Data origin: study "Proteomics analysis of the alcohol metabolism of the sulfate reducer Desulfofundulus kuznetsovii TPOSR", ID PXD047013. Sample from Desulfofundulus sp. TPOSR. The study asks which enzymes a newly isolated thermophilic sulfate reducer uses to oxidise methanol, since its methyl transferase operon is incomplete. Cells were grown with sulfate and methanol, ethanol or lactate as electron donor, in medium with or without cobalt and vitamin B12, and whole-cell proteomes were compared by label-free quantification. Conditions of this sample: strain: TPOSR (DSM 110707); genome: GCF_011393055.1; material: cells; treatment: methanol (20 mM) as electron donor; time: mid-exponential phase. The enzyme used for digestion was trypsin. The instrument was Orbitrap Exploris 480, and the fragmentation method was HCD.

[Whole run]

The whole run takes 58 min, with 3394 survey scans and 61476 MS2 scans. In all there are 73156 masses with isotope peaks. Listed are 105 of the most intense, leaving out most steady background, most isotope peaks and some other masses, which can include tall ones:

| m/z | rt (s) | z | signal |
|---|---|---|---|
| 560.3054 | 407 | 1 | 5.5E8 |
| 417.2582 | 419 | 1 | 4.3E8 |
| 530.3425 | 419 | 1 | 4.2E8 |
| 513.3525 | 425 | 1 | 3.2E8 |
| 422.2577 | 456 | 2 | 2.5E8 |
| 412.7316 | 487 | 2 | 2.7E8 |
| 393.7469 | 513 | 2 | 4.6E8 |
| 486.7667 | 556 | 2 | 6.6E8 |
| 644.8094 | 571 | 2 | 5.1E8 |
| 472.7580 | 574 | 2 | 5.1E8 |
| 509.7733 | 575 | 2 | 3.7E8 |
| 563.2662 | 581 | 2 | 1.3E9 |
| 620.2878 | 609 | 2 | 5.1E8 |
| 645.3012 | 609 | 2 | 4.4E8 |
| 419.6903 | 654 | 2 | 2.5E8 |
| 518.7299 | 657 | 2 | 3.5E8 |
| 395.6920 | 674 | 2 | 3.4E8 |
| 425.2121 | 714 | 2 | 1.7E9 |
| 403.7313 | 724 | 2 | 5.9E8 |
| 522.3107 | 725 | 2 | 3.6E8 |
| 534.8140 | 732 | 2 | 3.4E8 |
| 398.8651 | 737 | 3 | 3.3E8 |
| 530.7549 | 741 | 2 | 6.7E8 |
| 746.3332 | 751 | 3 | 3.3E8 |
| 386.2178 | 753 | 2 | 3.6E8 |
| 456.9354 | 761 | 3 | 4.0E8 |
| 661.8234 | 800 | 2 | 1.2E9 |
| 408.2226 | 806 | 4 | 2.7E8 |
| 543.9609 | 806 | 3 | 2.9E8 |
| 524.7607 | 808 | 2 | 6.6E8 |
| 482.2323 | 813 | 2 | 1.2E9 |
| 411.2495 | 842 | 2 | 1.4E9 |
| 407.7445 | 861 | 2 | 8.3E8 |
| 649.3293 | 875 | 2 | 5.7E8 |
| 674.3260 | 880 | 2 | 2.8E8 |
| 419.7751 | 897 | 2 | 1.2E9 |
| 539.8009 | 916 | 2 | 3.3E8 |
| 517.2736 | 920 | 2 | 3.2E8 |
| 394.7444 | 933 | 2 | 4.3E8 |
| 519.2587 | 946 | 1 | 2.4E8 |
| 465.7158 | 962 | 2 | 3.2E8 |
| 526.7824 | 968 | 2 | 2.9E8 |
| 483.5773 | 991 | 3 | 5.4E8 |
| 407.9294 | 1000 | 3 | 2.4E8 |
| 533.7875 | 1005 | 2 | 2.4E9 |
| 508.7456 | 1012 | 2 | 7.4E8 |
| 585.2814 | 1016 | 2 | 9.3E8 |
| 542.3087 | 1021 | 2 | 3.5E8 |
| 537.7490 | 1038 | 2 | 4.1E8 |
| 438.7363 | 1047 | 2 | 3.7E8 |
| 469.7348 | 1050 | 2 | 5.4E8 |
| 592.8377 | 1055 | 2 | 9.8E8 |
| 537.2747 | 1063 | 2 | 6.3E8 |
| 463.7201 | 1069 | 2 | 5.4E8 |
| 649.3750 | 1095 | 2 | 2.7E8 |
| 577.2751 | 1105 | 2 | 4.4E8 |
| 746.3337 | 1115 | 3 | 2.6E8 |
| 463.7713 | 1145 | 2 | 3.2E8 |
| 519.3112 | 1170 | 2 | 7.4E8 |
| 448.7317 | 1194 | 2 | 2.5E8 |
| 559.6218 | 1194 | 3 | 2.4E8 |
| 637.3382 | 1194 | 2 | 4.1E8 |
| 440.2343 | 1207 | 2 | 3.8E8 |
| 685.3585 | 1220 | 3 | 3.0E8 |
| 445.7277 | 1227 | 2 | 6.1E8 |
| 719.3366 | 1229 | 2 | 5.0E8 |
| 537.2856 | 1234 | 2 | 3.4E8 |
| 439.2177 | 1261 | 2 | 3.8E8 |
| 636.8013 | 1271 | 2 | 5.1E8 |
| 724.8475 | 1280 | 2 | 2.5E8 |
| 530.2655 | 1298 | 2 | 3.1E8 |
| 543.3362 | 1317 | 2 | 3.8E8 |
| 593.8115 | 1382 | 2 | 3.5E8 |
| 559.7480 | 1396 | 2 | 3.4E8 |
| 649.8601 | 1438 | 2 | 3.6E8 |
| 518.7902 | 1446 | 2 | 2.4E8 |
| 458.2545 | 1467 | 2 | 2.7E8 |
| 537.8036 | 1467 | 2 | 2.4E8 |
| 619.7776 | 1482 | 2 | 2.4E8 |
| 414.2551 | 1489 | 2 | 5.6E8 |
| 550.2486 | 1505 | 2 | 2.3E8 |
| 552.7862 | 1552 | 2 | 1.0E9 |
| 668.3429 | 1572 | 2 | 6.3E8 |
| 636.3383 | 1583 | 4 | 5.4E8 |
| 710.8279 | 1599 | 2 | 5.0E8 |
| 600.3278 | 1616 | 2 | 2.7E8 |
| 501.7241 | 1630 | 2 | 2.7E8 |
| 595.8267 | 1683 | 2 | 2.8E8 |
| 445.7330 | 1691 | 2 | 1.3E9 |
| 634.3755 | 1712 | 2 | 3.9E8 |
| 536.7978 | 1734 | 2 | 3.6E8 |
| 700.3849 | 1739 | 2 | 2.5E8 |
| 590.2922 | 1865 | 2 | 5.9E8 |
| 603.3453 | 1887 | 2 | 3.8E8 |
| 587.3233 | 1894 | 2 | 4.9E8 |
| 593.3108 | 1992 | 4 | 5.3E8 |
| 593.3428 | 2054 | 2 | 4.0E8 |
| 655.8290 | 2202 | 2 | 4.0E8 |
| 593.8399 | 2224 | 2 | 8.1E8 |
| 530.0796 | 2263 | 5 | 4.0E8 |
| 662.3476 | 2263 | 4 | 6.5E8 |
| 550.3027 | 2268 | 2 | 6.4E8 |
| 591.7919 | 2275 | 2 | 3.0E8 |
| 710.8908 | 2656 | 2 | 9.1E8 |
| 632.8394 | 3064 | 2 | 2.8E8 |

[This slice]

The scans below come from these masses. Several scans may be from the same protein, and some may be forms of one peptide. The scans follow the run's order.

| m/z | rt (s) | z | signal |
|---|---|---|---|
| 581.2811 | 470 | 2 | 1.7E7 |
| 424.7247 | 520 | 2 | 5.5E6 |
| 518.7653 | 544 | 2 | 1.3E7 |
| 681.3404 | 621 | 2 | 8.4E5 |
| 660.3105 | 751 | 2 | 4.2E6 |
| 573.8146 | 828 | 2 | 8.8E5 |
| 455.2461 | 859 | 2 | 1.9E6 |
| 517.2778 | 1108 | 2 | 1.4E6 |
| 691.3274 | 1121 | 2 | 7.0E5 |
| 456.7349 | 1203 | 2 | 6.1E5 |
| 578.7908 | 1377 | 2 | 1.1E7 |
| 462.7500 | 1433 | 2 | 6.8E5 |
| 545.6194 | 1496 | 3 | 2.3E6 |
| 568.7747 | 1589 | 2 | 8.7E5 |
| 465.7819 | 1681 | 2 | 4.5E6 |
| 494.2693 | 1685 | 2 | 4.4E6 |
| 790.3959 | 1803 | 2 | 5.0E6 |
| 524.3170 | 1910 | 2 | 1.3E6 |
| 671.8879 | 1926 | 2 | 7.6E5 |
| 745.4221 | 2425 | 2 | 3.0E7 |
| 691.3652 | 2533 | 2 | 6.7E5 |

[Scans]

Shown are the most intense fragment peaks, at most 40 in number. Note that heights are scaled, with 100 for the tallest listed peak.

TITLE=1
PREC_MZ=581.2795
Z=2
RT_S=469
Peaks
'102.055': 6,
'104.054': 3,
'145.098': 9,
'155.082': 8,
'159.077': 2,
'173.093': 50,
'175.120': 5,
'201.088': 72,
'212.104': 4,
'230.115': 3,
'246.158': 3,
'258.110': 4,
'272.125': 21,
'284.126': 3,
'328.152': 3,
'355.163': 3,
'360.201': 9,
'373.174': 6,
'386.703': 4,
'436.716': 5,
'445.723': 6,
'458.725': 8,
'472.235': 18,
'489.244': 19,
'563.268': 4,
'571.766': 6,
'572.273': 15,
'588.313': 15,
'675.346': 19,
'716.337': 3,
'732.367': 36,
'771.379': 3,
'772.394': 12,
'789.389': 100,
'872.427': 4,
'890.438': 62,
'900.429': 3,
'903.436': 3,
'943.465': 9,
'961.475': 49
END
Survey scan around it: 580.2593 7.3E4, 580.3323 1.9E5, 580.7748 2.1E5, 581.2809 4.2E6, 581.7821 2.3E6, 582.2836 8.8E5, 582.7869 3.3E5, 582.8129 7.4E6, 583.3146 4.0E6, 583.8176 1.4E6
Peaks accounted for: y1 +R (175.120), y2 +A (246.158), y3 +N (360.201), y4 +E (489.244), y5 +V (588.313), y6 +S (675.346), y7 +G (732.367), y8 +G (789.389), y9 +T (890.438), y9 2+ (445.723), y10 +A (961.475), b2 +AE (201.088), b3 +A (272.125), b4 +T (373.174), y8-H2O (771.379), y9-H2O (872.427), y9-H2O 2+ (436.716), y10-H2O (943.465), y10-H2O 2+ (472.235), b4-H2O (355.163), a2 (173.093), p-H2O 2+ (572.273), int TG (159.077), int ATG-H2O (212.104), int ATG (230.115), immonium E (102.055)
Candidates, best first:
1. AEATGGSVENAR, very strong

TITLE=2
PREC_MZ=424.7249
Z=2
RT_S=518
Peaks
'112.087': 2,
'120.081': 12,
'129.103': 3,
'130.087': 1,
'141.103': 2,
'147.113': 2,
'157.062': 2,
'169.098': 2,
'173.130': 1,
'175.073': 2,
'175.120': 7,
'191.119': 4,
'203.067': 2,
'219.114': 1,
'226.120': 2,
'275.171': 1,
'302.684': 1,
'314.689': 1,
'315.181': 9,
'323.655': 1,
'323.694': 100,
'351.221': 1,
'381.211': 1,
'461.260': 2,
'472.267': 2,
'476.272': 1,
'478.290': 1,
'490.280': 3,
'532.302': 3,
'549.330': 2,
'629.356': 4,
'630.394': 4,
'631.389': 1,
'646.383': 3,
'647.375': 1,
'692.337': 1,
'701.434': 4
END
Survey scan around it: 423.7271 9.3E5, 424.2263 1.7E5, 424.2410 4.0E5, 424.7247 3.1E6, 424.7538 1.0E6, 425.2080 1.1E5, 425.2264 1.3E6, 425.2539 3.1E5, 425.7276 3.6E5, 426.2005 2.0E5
Peaks accounted for: y1 +R (175.120), y3 +FR (478.290), y4 +A (549.330), y4 2+ (275.171), y5 +P (646.383), y5 2+ (323.694), y6 2+ +D (381.211), b2 +SD (203.067), y3-NH3 (461.260), y4-NH3 (532.302), y5-NH3 (629.356), y5-NH3 2+ (315.181), a2 (175.073), int PA-CO (141.103), int PA (169.098), int AF-CO (191.119), int AF (219.114), int PAFR (472.267), immonium R-NH3 (112.087), immonium F (120.081)
Candidates, best first:
1. SDPAFRR, very strong

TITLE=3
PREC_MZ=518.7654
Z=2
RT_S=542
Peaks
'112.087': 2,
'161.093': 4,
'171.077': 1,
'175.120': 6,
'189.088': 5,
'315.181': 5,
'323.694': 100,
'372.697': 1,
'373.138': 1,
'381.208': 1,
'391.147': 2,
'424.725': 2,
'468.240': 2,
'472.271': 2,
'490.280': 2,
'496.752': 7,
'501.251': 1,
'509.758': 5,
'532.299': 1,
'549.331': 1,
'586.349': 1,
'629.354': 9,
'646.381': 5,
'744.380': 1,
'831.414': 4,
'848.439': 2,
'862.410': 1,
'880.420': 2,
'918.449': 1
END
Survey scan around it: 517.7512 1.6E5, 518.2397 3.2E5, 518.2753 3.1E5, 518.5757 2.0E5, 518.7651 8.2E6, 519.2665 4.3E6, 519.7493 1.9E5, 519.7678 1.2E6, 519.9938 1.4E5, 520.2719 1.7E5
Relative to scan 2, the neutral mass is about 188.08 Da heavier. Shared peaks include scan 2's y1, y4, y5, y5 2+ and y6 2+. Moved by the same mass: that scan's b2 to 391.147 (b4 here).
Peaks accounted for: y1 +R (175.120), y4 +AFR (549.331), y5 +P (646.381), y5 2+ (323.694), y6 2+ +D (381.208), y7 +S (848.439), y7 2+ (424.725), y8 2+ +S (468.240), b2 +TS (189.088), b4 +SD (391.147), b8 (862.410), y4-NH3 (532.299), y5-NH3 (629.354), y5-NH3 2+ (315.181), y6-NH3 (744.380), y6-NH3 2+ (372.697), y7-NH3 (831.414), y8-NH3 (918.449), b2-H2O (171.077), b4-H2O (373.138), a2 (161.093), p-H2O 2+ (509.758), int PAFR (472.271), immonium R-NH3 (112.087)
Candidates, best first:
1. TSSDPAFRR, very strong

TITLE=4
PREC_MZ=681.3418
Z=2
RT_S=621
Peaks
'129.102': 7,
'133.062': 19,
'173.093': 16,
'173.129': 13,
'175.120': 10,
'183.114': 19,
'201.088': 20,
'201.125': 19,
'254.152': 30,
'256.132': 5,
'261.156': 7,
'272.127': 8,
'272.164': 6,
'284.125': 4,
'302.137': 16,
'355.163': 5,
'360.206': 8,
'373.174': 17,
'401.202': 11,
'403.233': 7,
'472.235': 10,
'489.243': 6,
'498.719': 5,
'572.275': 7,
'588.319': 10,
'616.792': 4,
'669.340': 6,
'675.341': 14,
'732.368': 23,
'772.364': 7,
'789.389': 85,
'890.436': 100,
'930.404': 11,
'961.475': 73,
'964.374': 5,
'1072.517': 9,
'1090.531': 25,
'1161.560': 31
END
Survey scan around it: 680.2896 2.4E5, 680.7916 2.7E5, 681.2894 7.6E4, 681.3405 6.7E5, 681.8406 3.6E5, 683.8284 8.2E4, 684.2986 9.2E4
Compared with scan 1, this peptide measures about 200.12 Da heavier. Recurring here: that scan's y3, y4, y5, y6, y7, y8, y9 and y10. Shifted by that mass: scan 1's b2 to 401.202 (b4 here).
Peaks accounted for: y1 +R (175.120), y3 +NA (360.206), y4 +E (489.243), y5 +V (588.319), y6 +S (675.341), y7 +G (732.368), y8 +G (789.389), y9 +T (890.436), y10 +A (961.475), y11 +E (1090.531), y12 +A (1161.560), b2 +VT (201.125), b3 +A (272.164), b4 +E (401.202), b5 +A (472.235), y8-NH3 (772.364), y11-H2O (1072.517), y12-H2O 2+ (572.275), b2-H2O (183.114), b3-H2O (254.152), a2 (173.129), int TA (173.093), int AE (201.088), int AEA (272.127), int TAE-H2O (284.125), int TAE (302.137), int TAEA (373.174)
Candidates, best first:
1. VTAEATGGSVENAR, very strong

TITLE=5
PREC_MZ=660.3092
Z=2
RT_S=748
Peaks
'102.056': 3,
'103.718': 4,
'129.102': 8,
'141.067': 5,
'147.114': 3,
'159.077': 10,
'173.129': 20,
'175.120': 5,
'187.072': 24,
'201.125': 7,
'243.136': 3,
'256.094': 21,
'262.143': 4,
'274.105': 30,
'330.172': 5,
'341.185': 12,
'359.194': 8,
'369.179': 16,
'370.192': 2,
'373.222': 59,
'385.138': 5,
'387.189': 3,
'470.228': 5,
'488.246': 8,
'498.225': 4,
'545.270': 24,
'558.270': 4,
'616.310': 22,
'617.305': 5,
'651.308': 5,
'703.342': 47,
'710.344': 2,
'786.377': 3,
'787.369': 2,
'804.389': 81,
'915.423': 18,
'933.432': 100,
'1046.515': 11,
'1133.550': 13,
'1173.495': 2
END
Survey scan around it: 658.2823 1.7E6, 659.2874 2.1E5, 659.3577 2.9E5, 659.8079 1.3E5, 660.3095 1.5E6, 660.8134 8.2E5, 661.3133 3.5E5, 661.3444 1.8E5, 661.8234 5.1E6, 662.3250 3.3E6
Peaks accounted for: y1 +R (175.120), y3 +PT (373.222), y4 +D (488.246), y5 +G (545.270), y6 +A (616.310), y7 +S (703.342), y8 +T (804.389), y9 +E (933.432), y10 +I (1046.515), y11 +S (1133.550), b2 +GE (187.072), b3 +S (274.105), b4 +I (387.189), y8-H2O (786.377), y8-NH3 (787.369), y9-H2O (915.423), y11-H2O 2+ (558.270), b3-H2O (256.094), b4-H2O (369.179), b5-H2O (498.225), a2 (159.077), a4 (359.194), p-H2O 2+ (651.308), int SI-CO (173.129), int SI (201.125), int IE (243.136), immonium E (102.056)
Candidates, best first:
1. GESIETSAGDPTR, very strong

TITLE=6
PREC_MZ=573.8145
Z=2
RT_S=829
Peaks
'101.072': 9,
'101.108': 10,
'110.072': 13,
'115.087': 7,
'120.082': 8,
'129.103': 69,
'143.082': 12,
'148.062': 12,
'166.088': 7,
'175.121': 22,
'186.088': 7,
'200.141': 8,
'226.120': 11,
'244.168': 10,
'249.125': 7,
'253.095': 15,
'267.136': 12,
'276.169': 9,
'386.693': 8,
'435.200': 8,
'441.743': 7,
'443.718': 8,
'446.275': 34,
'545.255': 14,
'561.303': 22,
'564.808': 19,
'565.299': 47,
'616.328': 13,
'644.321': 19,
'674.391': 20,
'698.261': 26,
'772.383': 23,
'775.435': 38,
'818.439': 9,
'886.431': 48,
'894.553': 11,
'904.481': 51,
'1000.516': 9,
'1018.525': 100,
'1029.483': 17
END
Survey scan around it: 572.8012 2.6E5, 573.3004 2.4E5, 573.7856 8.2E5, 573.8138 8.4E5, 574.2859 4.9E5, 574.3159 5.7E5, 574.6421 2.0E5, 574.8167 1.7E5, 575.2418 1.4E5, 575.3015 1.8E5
Peaks accounted for: y1 +R (175.121), y4 +SAL (446.275), y5 +D (561.303), y6 +L (674.391), y7 +T (775.435), y8 +E (904.481), y9 +N (1018.525), y9-H2O (1000.516), b2-NH3 (226.120), a1 (101.108), p-H2O 2+ (564.808), p-NH3 2+ (565.299)
Candidates, best first:
1. KNETLDSALR, very strong

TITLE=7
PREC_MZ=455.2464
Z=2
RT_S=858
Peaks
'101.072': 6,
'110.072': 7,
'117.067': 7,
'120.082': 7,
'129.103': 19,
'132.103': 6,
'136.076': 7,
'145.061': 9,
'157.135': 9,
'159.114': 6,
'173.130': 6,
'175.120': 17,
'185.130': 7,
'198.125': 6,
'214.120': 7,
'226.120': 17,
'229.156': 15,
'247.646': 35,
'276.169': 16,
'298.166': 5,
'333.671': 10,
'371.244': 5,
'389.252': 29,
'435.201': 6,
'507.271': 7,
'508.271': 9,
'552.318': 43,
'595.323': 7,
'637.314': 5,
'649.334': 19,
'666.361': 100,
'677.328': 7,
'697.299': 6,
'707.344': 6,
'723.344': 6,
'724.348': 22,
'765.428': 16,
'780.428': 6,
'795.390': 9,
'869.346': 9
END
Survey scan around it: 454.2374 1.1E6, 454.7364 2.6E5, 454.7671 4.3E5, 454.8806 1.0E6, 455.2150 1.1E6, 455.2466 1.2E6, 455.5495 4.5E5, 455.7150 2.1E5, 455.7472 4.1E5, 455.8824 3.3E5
Peaks accounted for: y1 +R (175.120), y2 +T (276.169), y3 +I (389.252), y4 +Y (552.318), y5 +N (666.361), y6 +V (765.428), b2 +GS (145.061), y3-H2O (371.244), y5-NH3 (649.334), b3-H2O (226.120), a2 (117.067), int VN (214.120), immonium Y (136.076)
Candidates, best first:
1. GSVNYITR, very strong

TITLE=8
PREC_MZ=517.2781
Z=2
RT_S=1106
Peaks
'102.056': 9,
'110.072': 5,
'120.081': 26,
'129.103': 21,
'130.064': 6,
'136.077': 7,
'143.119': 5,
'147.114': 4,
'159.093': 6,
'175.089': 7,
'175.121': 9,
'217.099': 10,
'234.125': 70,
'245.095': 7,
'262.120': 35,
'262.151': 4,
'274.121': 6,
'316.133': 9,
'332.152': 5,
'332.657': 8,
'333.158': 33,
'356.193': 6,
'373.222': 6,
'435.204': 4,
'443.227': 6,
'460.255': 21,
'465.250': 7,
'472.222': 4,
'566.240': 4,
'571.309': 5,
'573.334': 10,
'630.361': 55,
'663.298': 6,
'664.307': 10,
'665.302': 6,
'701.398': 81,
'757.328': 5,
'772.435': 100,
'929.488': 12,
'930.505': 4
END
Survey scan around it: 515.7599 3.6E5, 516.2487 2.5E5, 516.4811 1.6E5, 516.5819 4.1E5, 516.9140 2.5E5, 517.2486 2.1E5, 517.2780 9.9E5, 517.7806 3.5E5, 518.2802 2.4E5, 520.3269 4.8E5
Peaks accounted for: y1 +R (175.121), y3 +PT (373.222), y4 +S (460.255), y5 +I (573.334), y6 +G (630.361), y7 +A (701.398), y8 +A (772.435), b2 +NF (262.120), b3 +A (333.158), y3-NH3 (356.193), y4-NH3 (443.227), b2-NH3 (245.095), b3-NH3 (316.133), a2 (234.125), immonium F (120.081)
Candidates, best first:
1. NFAAGISPTR, very strong

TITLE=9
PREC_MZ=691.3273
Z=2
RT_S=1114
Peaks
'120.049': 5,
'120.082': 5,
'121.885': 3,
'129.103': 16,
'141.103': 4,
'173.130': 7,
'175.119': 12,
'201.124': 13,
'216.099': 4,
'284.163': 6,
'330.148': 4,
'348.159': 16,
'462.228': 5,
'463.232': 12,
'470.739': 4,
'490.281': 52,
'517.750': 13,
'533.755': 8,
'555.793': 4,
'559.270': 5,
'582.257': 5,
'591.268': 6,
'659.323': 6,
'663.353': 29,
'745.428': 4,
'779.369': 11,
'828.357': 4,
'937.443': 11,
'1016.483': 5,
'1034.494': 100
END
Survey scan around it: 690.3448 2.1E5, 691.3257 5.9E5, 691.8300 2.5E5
Peaks accounted for: y1 +R (175.119), y4 +PAF (490.281), y7 +SSD (779.369), y9 +GT (937.443), y10 +P (1034.494), y10 2+ (517.750), y11 2+ +M(ox) (591.268), b2 +SL (201.124), b3 +M(ox) (348.159), y10-H2O (1016.483), y11-CH4SO 2+ (559.270), y11-H2O 2+ (582.257), b3-CH4SO (284.163), b3-H2O (330.148), a2 (173.130), p-CH4SO 2+ (659.323), immonium F (120.082)
Candidates, best first:
1. SLM(ox)PGTSSDPAFR, very strong

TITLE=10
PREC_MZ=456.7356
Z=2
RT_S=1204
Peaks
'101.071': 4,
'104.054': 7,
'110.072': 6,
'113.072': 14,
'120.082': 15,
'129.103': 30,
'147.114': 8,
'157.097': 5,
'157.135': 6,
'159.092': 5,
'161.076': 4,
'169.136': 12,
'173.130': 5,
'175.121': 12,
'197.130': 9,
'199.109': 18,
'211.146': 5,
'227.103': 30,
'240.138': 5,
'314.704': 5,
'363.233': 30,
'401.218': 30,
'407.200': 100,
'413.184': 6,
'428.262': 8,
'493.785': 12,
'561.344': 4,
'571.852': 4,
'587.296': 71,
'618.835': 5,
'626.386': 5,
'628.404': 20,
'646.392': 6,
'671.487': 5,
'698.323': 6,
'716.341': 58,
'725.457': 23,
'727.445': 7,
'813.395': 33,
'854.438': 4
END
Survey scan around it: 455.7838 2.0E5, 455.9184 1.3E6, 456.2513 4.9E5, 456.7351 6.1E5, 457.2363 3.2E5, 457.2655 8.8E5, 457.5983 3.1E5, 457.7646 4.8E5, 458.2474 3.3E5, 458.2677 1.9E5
Peaks accounted for: y1 +R (175.121), y3 +PE (401.218), y4 +W (587.296), y5 +E (716.341), y6 +P (813.395), y6 2+ (407.200), b2 +VP (197.130), y5-H2O (698.323), a2 (169.136), int PE-CO (199.109), int PE (227.103), int PEW (413.184), immonium W (159.092)
Candidates, best first:
1. VPEWPER, very strong

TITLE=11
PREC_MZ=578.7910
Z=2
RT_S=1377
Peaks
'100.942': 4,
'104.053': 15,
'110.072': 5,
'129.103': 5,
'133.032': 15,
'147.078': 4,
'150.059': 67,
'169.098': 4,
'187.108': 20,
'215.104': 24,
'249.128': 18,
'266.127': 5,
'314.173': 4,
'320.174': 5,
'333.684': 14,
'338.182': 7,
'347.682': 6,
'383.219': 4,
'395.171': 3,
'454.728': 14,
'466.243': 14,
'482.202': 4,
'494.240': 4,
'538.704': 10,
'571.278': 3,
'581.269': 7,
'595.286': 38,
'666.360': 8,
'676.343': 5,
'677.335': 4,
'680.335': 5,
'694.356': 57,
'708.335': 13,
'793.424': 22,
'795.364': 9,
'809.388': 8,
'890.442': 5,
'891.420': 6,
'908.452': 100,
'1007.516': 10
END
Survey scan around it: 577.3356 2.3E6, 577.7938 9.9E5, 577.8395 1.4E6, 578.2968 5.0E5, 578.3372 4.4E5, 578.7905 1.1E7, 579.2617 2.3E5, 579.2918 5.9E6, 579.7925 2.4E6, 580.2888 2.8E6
Peaks accounted for: y1 +M (150.059), y2 +V (249.128), b3 +LSH (338.182), b4 +Q (466.243), b5 +E (595.286), b6 +V (694.356), b6 2+ (347.682), b7 +V (793.424), b8 +D (908.452), b8 2+ (454.728), b9 +V (1007.516), b3-H2O (320.174), b6-H2O (676.343), b6-NH3 (677.335), b8-H2O (890.442), b8-NH3 (891.420), a6 (666.360), int VD-CO (187.108), int VD (215.104), int HQ (266.127), int VVD (314.173), int HQE (395.171), int SHQE (482.202), int HQEV (494.240), immonium M (104.053), immonium H (110.072)
Candidates, best first:
1. LSHQEVVDVM, very strong

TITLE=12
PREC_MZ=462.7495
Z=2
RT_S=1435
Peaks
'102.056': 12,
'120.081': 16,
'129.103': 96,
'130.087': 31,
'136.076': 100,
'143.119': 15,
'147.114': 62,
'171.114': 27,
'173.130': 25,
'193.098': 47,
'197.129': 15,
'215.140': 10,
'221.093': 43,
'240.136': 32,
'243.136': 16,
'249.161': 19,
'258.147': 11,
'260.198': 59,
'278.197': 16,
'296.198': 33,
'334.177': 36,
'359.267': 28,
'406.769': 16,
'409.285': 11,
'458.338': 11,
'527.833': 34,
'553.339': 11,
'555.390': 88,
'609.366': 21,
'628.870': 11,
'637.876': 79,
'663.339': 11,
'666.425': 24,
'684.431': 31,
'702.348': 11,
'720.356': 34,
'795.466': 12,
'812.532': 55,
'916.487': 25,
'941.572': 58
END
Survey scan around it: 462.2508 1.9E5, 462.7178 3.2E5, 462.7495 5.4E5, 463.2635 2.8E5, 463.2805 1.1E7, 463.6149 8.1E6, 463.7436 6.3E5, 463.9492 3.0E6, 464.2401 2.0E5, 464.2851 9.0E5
Peaks accounted for: no ion series assigned
Candidates, best first: no reliable match

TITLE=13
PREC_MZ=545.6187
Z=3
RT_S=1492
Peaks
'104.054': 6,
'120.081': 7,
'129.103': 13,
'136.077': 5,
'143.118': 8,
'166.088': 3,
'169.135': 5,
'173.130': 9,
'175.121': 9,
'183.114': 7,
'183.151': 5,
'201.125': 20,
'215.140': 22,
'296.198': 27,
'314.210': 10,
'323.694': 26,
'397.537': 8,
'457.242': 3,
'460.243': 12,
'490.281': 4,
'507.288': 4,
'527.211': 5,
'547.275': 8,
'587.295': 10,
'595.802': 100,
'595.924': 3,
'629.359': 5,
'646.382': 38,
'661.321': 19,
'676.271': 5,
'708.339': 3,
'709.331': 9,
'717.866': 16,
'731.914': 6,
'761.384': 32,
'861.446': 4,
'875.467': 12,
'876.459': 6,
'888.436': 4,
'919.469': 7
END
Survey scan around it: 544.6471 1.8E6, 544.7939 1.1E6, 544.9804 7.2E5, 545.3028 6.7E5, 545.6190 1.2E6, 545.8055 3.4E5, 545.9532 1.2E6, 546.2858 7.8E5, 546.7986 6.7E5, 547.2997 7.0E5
Against scan 3, this peptide measures about 598.32 Da heavier. The peaks in common include that scan's y1, y5 and y5 2+.
Peaks accounted for: y1 +R (175.121), y5 (646.382), y5 2+ (323.694), y10 2+ (547.275), y11 2+ +P (595.802), y12 2+ +M (661.321), y13 2+ +L (717.866), y14 2+ +S (761.384), b2 +IS (201.125), b3 +L (314.210), y5-NH3 (629.359), y11-NH3 2+ (587.295), b2-H2O (183.114), b3-H2O (296.198), a2 (173.130), immonium M (104.054), immonium F (120.081)
Candidates, best first:
1. ISLMPGTSSDPAFRR, very strong

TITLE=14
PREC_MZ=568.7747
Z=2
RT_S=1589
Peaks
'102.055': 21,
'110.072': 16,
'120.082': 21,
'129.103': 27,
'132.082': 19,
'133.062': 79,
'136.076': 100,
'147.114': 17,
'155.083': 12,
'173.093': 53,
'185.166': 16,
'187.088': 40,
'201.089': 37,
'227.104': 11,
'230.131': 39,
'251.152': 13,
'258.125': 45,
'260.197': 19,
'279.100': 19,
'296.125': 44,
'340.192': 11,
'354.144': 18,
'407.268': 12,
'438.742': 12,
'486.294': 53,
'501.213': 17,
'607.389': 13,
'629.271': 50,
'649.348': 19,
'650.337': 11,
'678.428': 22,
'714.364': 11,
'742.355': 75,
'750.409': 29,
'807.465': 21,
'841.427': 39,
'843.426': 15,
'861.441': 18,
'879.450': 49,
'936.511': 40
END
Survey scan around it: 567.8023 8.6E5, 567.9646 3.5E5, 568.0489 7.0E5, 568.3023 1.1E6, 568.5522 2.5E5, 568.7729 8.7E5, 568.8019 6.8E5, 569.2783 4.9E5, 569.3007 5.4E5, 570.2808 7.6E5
Peaks accounted for: y1 +N (133.062), y2 +Y (296.125), b3 +TDH (354.144), b4 +F (501.213), b5 +Q (629.271), b6 +L (742.355), b7 +V (841.427), y2-NH3 (279.100), a6 (714.364), immonium H (110.072), immonium F (120.082), immonium Y (136.076)
Candidates, best first:
1. TDHFQLVYN, very strong

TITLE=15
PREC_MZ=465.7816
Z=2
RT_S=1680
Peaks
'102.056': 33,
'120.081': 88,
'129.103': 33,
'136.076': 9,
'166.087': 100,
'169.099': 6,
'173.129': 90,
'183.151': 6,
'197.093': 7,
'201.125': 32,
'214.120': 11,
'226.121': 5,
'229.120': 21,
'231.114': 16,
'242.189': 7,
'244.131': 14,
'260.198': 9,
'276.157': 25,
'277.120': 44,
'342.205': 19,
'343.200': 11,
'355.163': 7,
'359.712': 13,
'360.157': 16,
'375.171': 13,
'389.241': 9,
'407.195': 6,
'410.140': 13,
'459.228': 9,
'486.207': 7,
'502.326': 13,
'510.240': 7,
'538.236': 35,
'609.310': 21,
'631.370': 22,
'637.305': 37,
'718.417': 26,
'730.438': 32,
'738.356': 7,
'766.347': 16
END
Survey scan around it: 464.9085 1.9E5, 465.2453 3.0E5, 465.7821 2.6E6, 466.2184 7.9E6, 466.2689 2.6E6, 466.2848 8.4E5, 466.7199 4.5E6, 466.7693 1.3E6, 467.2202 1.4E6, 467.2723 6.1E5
Peaks accounted for: y2 +KE (276.157), y3 +I (389.241), y4 +L (502.326), y5 +E (631.370), y6 +V (730.438), b2 +SI (201.125), a2 (173.129), int IVE (342.205), immonium E (102.056)
Candidates, best first:
1. SIVELIKE, very strong

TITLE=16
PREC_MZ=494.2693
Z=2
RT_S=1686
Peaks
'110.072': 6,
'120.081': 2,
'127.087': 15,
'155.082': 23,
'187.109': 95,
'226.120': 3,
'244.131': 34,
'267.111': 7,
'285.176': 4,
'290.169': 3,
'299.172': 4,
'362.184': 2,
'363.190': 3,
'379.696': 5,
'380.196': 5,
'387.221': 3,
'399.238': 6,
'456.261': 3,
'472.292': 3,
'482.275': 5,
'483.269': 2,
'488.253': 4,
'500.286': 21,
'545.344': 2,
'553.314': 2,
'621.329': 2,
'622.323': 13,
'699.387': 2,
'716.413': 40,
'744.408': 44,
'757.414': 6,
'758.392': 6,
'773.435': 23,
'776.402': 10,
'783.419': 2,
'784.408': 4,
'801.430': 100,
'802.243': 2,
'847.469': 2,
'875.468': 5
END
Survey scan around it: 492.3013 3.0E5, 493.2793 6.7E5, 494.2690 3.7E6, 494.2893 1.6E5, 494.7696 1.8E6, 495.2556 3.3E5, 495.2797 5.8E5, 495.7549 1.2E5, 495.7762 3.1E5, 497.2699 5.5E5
Peaks accounted for: y2 +PA (187.109), y3 +G (244.131), y5 +PF (488.253), b3 +RLE (399.238), b4 +T (500.286), b5 2+ +P (299.172), b6 +F (744.408), b7 +G (801.430), y3-H2O (226.120), b4-H2O (482.275), b5-H2O 2+ (290.169), b7-H2O (783.419), b7-NH3 (784.408), a4 (472.292), a6 (716.413), a7 (773.435), int GP-CO (127.087), int GP (155.082), immonium F (120.081)
Candidates, best first:
1. RLETPFGPA, very strong

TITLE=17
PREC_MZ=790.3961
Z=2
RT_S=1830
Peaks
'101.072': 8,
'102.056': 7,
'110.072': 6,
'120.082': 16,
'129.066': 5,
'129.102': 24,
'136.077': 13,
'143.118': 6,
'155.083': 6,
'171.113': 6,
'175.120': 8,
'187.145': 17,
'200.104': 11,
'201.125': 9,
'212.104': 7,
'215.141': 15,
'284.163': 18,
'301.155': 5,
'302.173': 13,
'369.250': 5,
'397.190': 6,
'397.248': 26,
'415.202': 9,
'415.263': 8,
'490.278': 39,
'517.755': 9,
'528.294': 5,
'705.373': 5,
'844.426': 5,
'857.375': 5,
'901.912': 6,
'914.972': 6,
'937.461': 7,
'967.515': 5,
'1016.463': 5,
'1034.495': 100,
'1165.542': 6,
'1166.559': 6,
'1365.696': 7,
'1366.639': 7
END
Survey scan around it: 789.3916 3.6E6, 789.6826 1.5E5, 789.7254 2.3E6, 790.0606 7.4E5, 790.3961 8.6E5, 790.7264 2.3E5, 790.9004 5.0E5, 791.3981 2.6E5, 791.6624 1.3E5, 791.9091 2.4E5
Compared with scan 9, the neutral mass is about 198.14 Da heavier. Shared peaks include scan 9's y1, y4, y9, y10 and y10 2+.
Peaks accounted for: y1 +R (175.120), y4 +PAF (490.278), y9 (937.461), y10 +P (1034.495), y10 2+ (517.755), y11 +M (1165.542), b2 +TI (215.141), b3 +S (302.173), b4 +L (415.263), b3-H2O (284.163), b4-H2O (397.248), b5-H2O (528.294), a2 (187.145), int PG (155.083), int IS (201.125), immonium F (120.082)
Candidates, best first:
1. TISLMPGTSSDPAFR, strong

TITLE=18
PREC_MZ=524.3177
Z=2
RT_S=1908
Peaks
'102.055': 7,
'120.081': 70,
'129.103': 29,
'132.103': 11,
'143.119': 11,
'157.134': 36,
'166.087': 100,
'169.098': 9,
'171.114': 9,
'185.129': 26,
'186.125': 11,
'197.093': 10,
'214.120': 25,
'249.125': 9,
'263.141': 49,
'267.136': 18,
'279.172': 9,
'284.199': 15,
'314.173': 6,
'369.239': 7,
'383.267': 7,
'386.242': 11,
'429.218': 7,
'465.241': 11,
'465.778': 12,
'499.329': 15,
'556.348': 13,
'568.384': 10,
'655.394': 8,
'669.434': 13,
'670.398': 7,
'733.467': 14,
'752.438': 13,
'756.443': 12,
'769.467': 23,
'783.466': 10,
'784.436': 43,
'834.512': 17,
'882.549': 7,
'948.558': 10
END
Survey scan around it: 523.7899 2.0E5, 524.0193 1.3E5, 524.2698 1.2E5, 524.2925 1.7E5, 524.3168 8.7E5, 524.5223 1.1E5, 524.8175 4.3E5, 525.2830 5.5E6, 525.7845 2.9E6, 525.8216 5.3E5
Peaks accounted for: y1 +F (166.087), y2 +L (279.172), y7 (733.467), y8 +T (834.512), y9 +N (948.558), b2 +VN (214.120), b8 (769.467), b9 +L (882.549), y9-H2O 2+ (465.778), b2-NH3 (197.093), b8-NH3 (752.438), a2 (186.125), int IG-CO (143.119), int IG (171.114), int IGL (284.199), int VIGL (383.267), int TGKV (386.242), immonium F (120.081)
Candidates, best first:
1. VNTGKVIGLF, very strong

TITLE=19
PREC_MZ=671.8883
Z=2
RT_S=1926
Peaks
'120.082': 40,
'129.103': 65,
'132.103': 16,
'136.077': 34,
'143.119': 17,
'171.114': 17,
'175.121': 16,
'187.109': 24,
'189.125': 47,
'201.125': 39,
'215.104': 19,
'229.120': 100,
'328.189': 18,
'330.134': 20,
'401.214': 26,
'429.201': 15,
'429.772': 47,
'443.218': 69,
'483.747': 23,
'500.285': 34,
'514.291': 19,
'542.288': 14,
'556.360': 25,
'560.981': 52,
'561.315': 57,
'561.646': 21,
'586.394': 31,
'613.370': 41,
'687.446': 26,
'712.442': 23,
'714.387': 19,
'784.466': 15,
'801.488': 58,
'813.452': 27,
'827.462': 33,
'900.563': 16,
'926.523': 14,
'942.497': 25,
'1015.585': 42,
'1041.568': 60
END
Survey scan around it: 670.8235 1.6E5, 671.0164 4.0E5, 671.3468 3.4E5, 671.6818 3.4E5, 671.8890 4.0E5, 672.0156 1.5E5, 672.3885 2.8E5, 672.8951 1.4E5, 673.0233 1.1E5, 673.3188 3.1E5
Peaks accounted for: y1 +L (132.103), y2 +G (189.125), y6 (586.394), y7 +T (687.446), y8 +N (801.488), y9 +V (900.563), y10 +D (1015.585), b2 +ID (229.120), b3 +V (328.189), b4 +D (443.218), b5 +V (542.288), b9 (942.497), b10 +V (1041.568), y2-H2O (171.114), y8-NH3 (784.466), a2 (201.125), a5 (514.291), int DV-CO (187.109), int DV (215.104), int DVD (330.134), int NTGK (401.214), int DVDV (429.201)
Candidates, best first:
1. IDVDVNTGKVIGL, very strong

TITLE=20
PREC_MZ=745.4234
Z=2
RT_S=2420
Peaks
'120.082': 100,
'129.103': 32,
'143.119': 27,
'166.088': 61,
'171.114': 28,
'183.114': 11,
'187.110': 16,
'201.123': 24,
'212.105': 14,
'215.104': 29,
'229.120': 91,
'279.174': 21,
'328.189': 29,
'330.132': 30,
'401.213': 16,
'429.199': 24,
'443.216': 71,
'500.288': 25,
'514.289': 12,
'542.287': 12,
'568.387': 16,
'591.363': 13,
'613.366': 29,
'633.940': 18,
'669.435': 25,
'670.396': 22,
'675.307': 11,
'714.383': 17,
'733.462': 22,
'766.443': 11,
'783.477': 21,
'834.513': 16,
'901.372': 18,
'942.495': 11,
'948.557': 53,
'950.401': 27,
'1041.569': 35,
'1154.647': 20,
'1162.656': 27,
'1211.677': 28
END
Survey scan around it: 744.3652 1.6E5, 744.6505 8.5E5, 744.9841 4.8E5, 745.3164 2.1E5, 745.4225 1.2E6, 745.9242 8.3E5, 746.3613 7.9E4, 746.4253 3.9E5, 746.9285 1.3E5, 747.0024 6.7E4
Compared with scan 19, this peptide measures about 147.07 Da heavier. The peaks in common include that scan's b2, b3, b4, b5, b9 and b10. Shifted by that mass: that scan's y1 to 279.174 (y2 here), y6 to 733.462 (y7 here), y7 to 834.513 (y8 here), y8 to 948.557 (y9 here), y10 to 1162.656 (y11 here).
Peaks accounted for: y1 +F (166.088), y2 +L (279.174), y7 (733.462), y8 +T (834.513), y9 +N (948.557), y11 +DV (1162.656), b2 +ID (229.120), b3 +V (328.189), b4 +D (443.216), b5 +V (542.287), b9 (942.495), b10 +V (1041.569), b11 +I (1154.647), b12 +G (1211.677), a2 (201.123), a5 (514.289), int IG-CO (143.119), int IG (171.114), int DV-CO (187.110), int DV (215.104), int DVD (330.132), int DVDV (429.199), immonium F (120.082)
Candidates, best first:
1. IDVDVNTGKVIGLF, very strong

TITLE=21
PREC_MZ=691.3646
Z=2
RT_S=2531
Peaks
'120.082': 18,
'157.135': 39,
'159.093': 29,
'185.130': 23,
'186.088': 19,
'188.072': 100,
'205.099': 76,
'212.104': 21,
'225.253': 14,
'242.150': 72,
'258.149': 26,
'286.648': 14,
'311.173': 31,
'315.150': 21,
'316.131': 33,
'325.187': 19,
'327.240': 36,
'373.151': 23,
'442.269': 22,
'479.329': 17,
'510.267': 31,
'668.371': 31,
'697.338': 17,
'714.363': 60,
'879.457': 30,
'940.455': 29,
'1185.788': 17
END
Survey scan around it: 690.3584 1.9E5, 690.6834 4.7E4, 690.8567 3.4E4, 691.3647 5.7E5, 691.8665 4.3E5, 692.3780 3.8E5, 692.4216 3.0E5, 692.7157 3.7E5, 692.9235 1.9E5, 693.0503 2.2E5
Peaks accounted for: y1 +W (205.099), y6 (714.363), y8 +PE (940.455), b2 +AL (185.130), b3 +G (242.150), b5 +LS (442.269), b7 +PE (668.371), b9 +PN (879.457), y2-H2O (315.150), y2-NH3 (316.131), y3-NH3 (373.151), y6-NH3 (697.338), a2 (157.135), int GQ (186.088), int PN (212.104), int GLS (258.149), int PNL (325.187), int PNLGQ (510.267), immonium W (159.093)
Candidates, best first:
1. ALGLSPEPNLGQW, very strong

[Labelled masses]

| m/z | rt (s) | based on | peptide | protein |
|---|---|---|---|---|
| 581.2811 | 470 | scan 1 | AEATGGSVENAR | TAXI family TRAP transporter solute-binding subunit (A0A6N7IT73) |
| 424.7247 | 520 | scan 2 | SDPAFRR | fhs |
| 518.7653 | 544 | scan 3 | TSSDPAFRR | fhs |
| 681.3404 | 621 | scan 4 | VTAEATGGSVENAR | TAXI family TRAP transporter solute-binding subunit (A0A6N7IT73) |
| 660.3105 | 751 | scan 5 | GESIETSAGDPTR | phosphoenolpyruvate carboxykinase (ATP) (A0A1M6G6F9) |
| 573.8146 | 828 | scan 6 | KNETLDSALR | rpsU |
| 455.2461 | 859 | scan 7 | GSVNYITR | phosphoenolpyruvate carboxykinase (ATP) (A0A1M6G6F9) |
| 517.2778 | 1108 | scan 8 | NFAAGISPTR | Probable 6-oxopurine nucleoside phosphorylase (A0A1M6EJX7) |
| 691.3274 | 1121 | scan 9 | SLM(ox)PGTSSDPAFR | fhs |
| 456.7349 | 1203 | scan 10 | VPEWPER | phosphoenolpyruvate carboxykinase (ATP) (A0A1M6G6F9) |
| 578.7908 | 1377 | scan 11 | LSHQEVVDVM | Probable 6-oxopurine nucleoside phosphorylase (A0A1M6EJX7) |
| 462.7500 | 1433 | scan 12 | not assigned | - |
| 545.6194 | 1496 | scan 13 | ISLMPGTSSDPAFRR | fhs |
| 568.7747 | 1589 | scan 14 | TDHFQLVYN | Pilus assembly protein CpaE (A0A1M6IE79) |
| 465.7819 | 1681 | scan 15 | SIVELIKE | 4Fe-4S ferredoxin (A0A6N7ISG1) |
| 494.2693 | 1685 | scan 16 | RLETPFGPA | Probable 6-oxopurine nucleoside phosphorylase (A0A1M6EJX7) |
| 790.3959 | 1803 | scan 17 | TISLMPGTSSDPAFR | fhs |
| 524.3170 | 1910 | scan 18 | VNTGKVIGLF | fhs |
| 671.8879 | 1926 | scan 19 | IDVDVNTGKVIGL | fhs |
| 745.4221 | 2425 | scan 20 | IDVDVNTGKVIGLF | fhs |
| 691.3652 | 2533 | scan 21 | ALGLSPEPNLGQW | Pilus assembly protein CpaE (A0A1M6IE79) |

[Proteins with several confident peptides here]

- Scans 1 and 4: 2 peptides of TAXI family TRAP transporter solute-binding subunit (GFC01_12870, A0A6N7IT73, Desulfofundulus thermobenzoicus). These scans cover residues 68-81 of its 325 residues.
- Scans 2, 3, 9, 13, 17, 18, 19 and 20: 8 peptides of Formate--tetrahydrofolate ligase (fhs, A0A1M6DXT7, Desulfofundulus thermosubterraneus). These scans cover residues 557-586 of its 586 residues.
- Scans 5, 7 and 10: 3 peptides of phosphoenolpyruvate carboxykinase (ATP) (SAMN02745219_01648, A0A1M6G6F9, Desulfofundulus thermosubterraneus). These scans cover residues 36-43, 142-148 and 359-371 of its 513 residues.
- Scans 8, 11 and 16: 3 peptides of Probable 6-oxopurine nucleoside phosphorylase (SAMN02745219_01221, A0A1M6EJX7, Desulfofundulus thermosubterraneus). These scans cover residues 25-33 and 204-223 of its 260 residues.
- Scans 14 and 21: 2 peptides of Pilus assembly protein CpaE (SAMN02745219_02300, A0A1M6IE79, Desulfofundulus thermosubterraneus). These scans cover residues 50-62 and 180-188 of its 249 residues.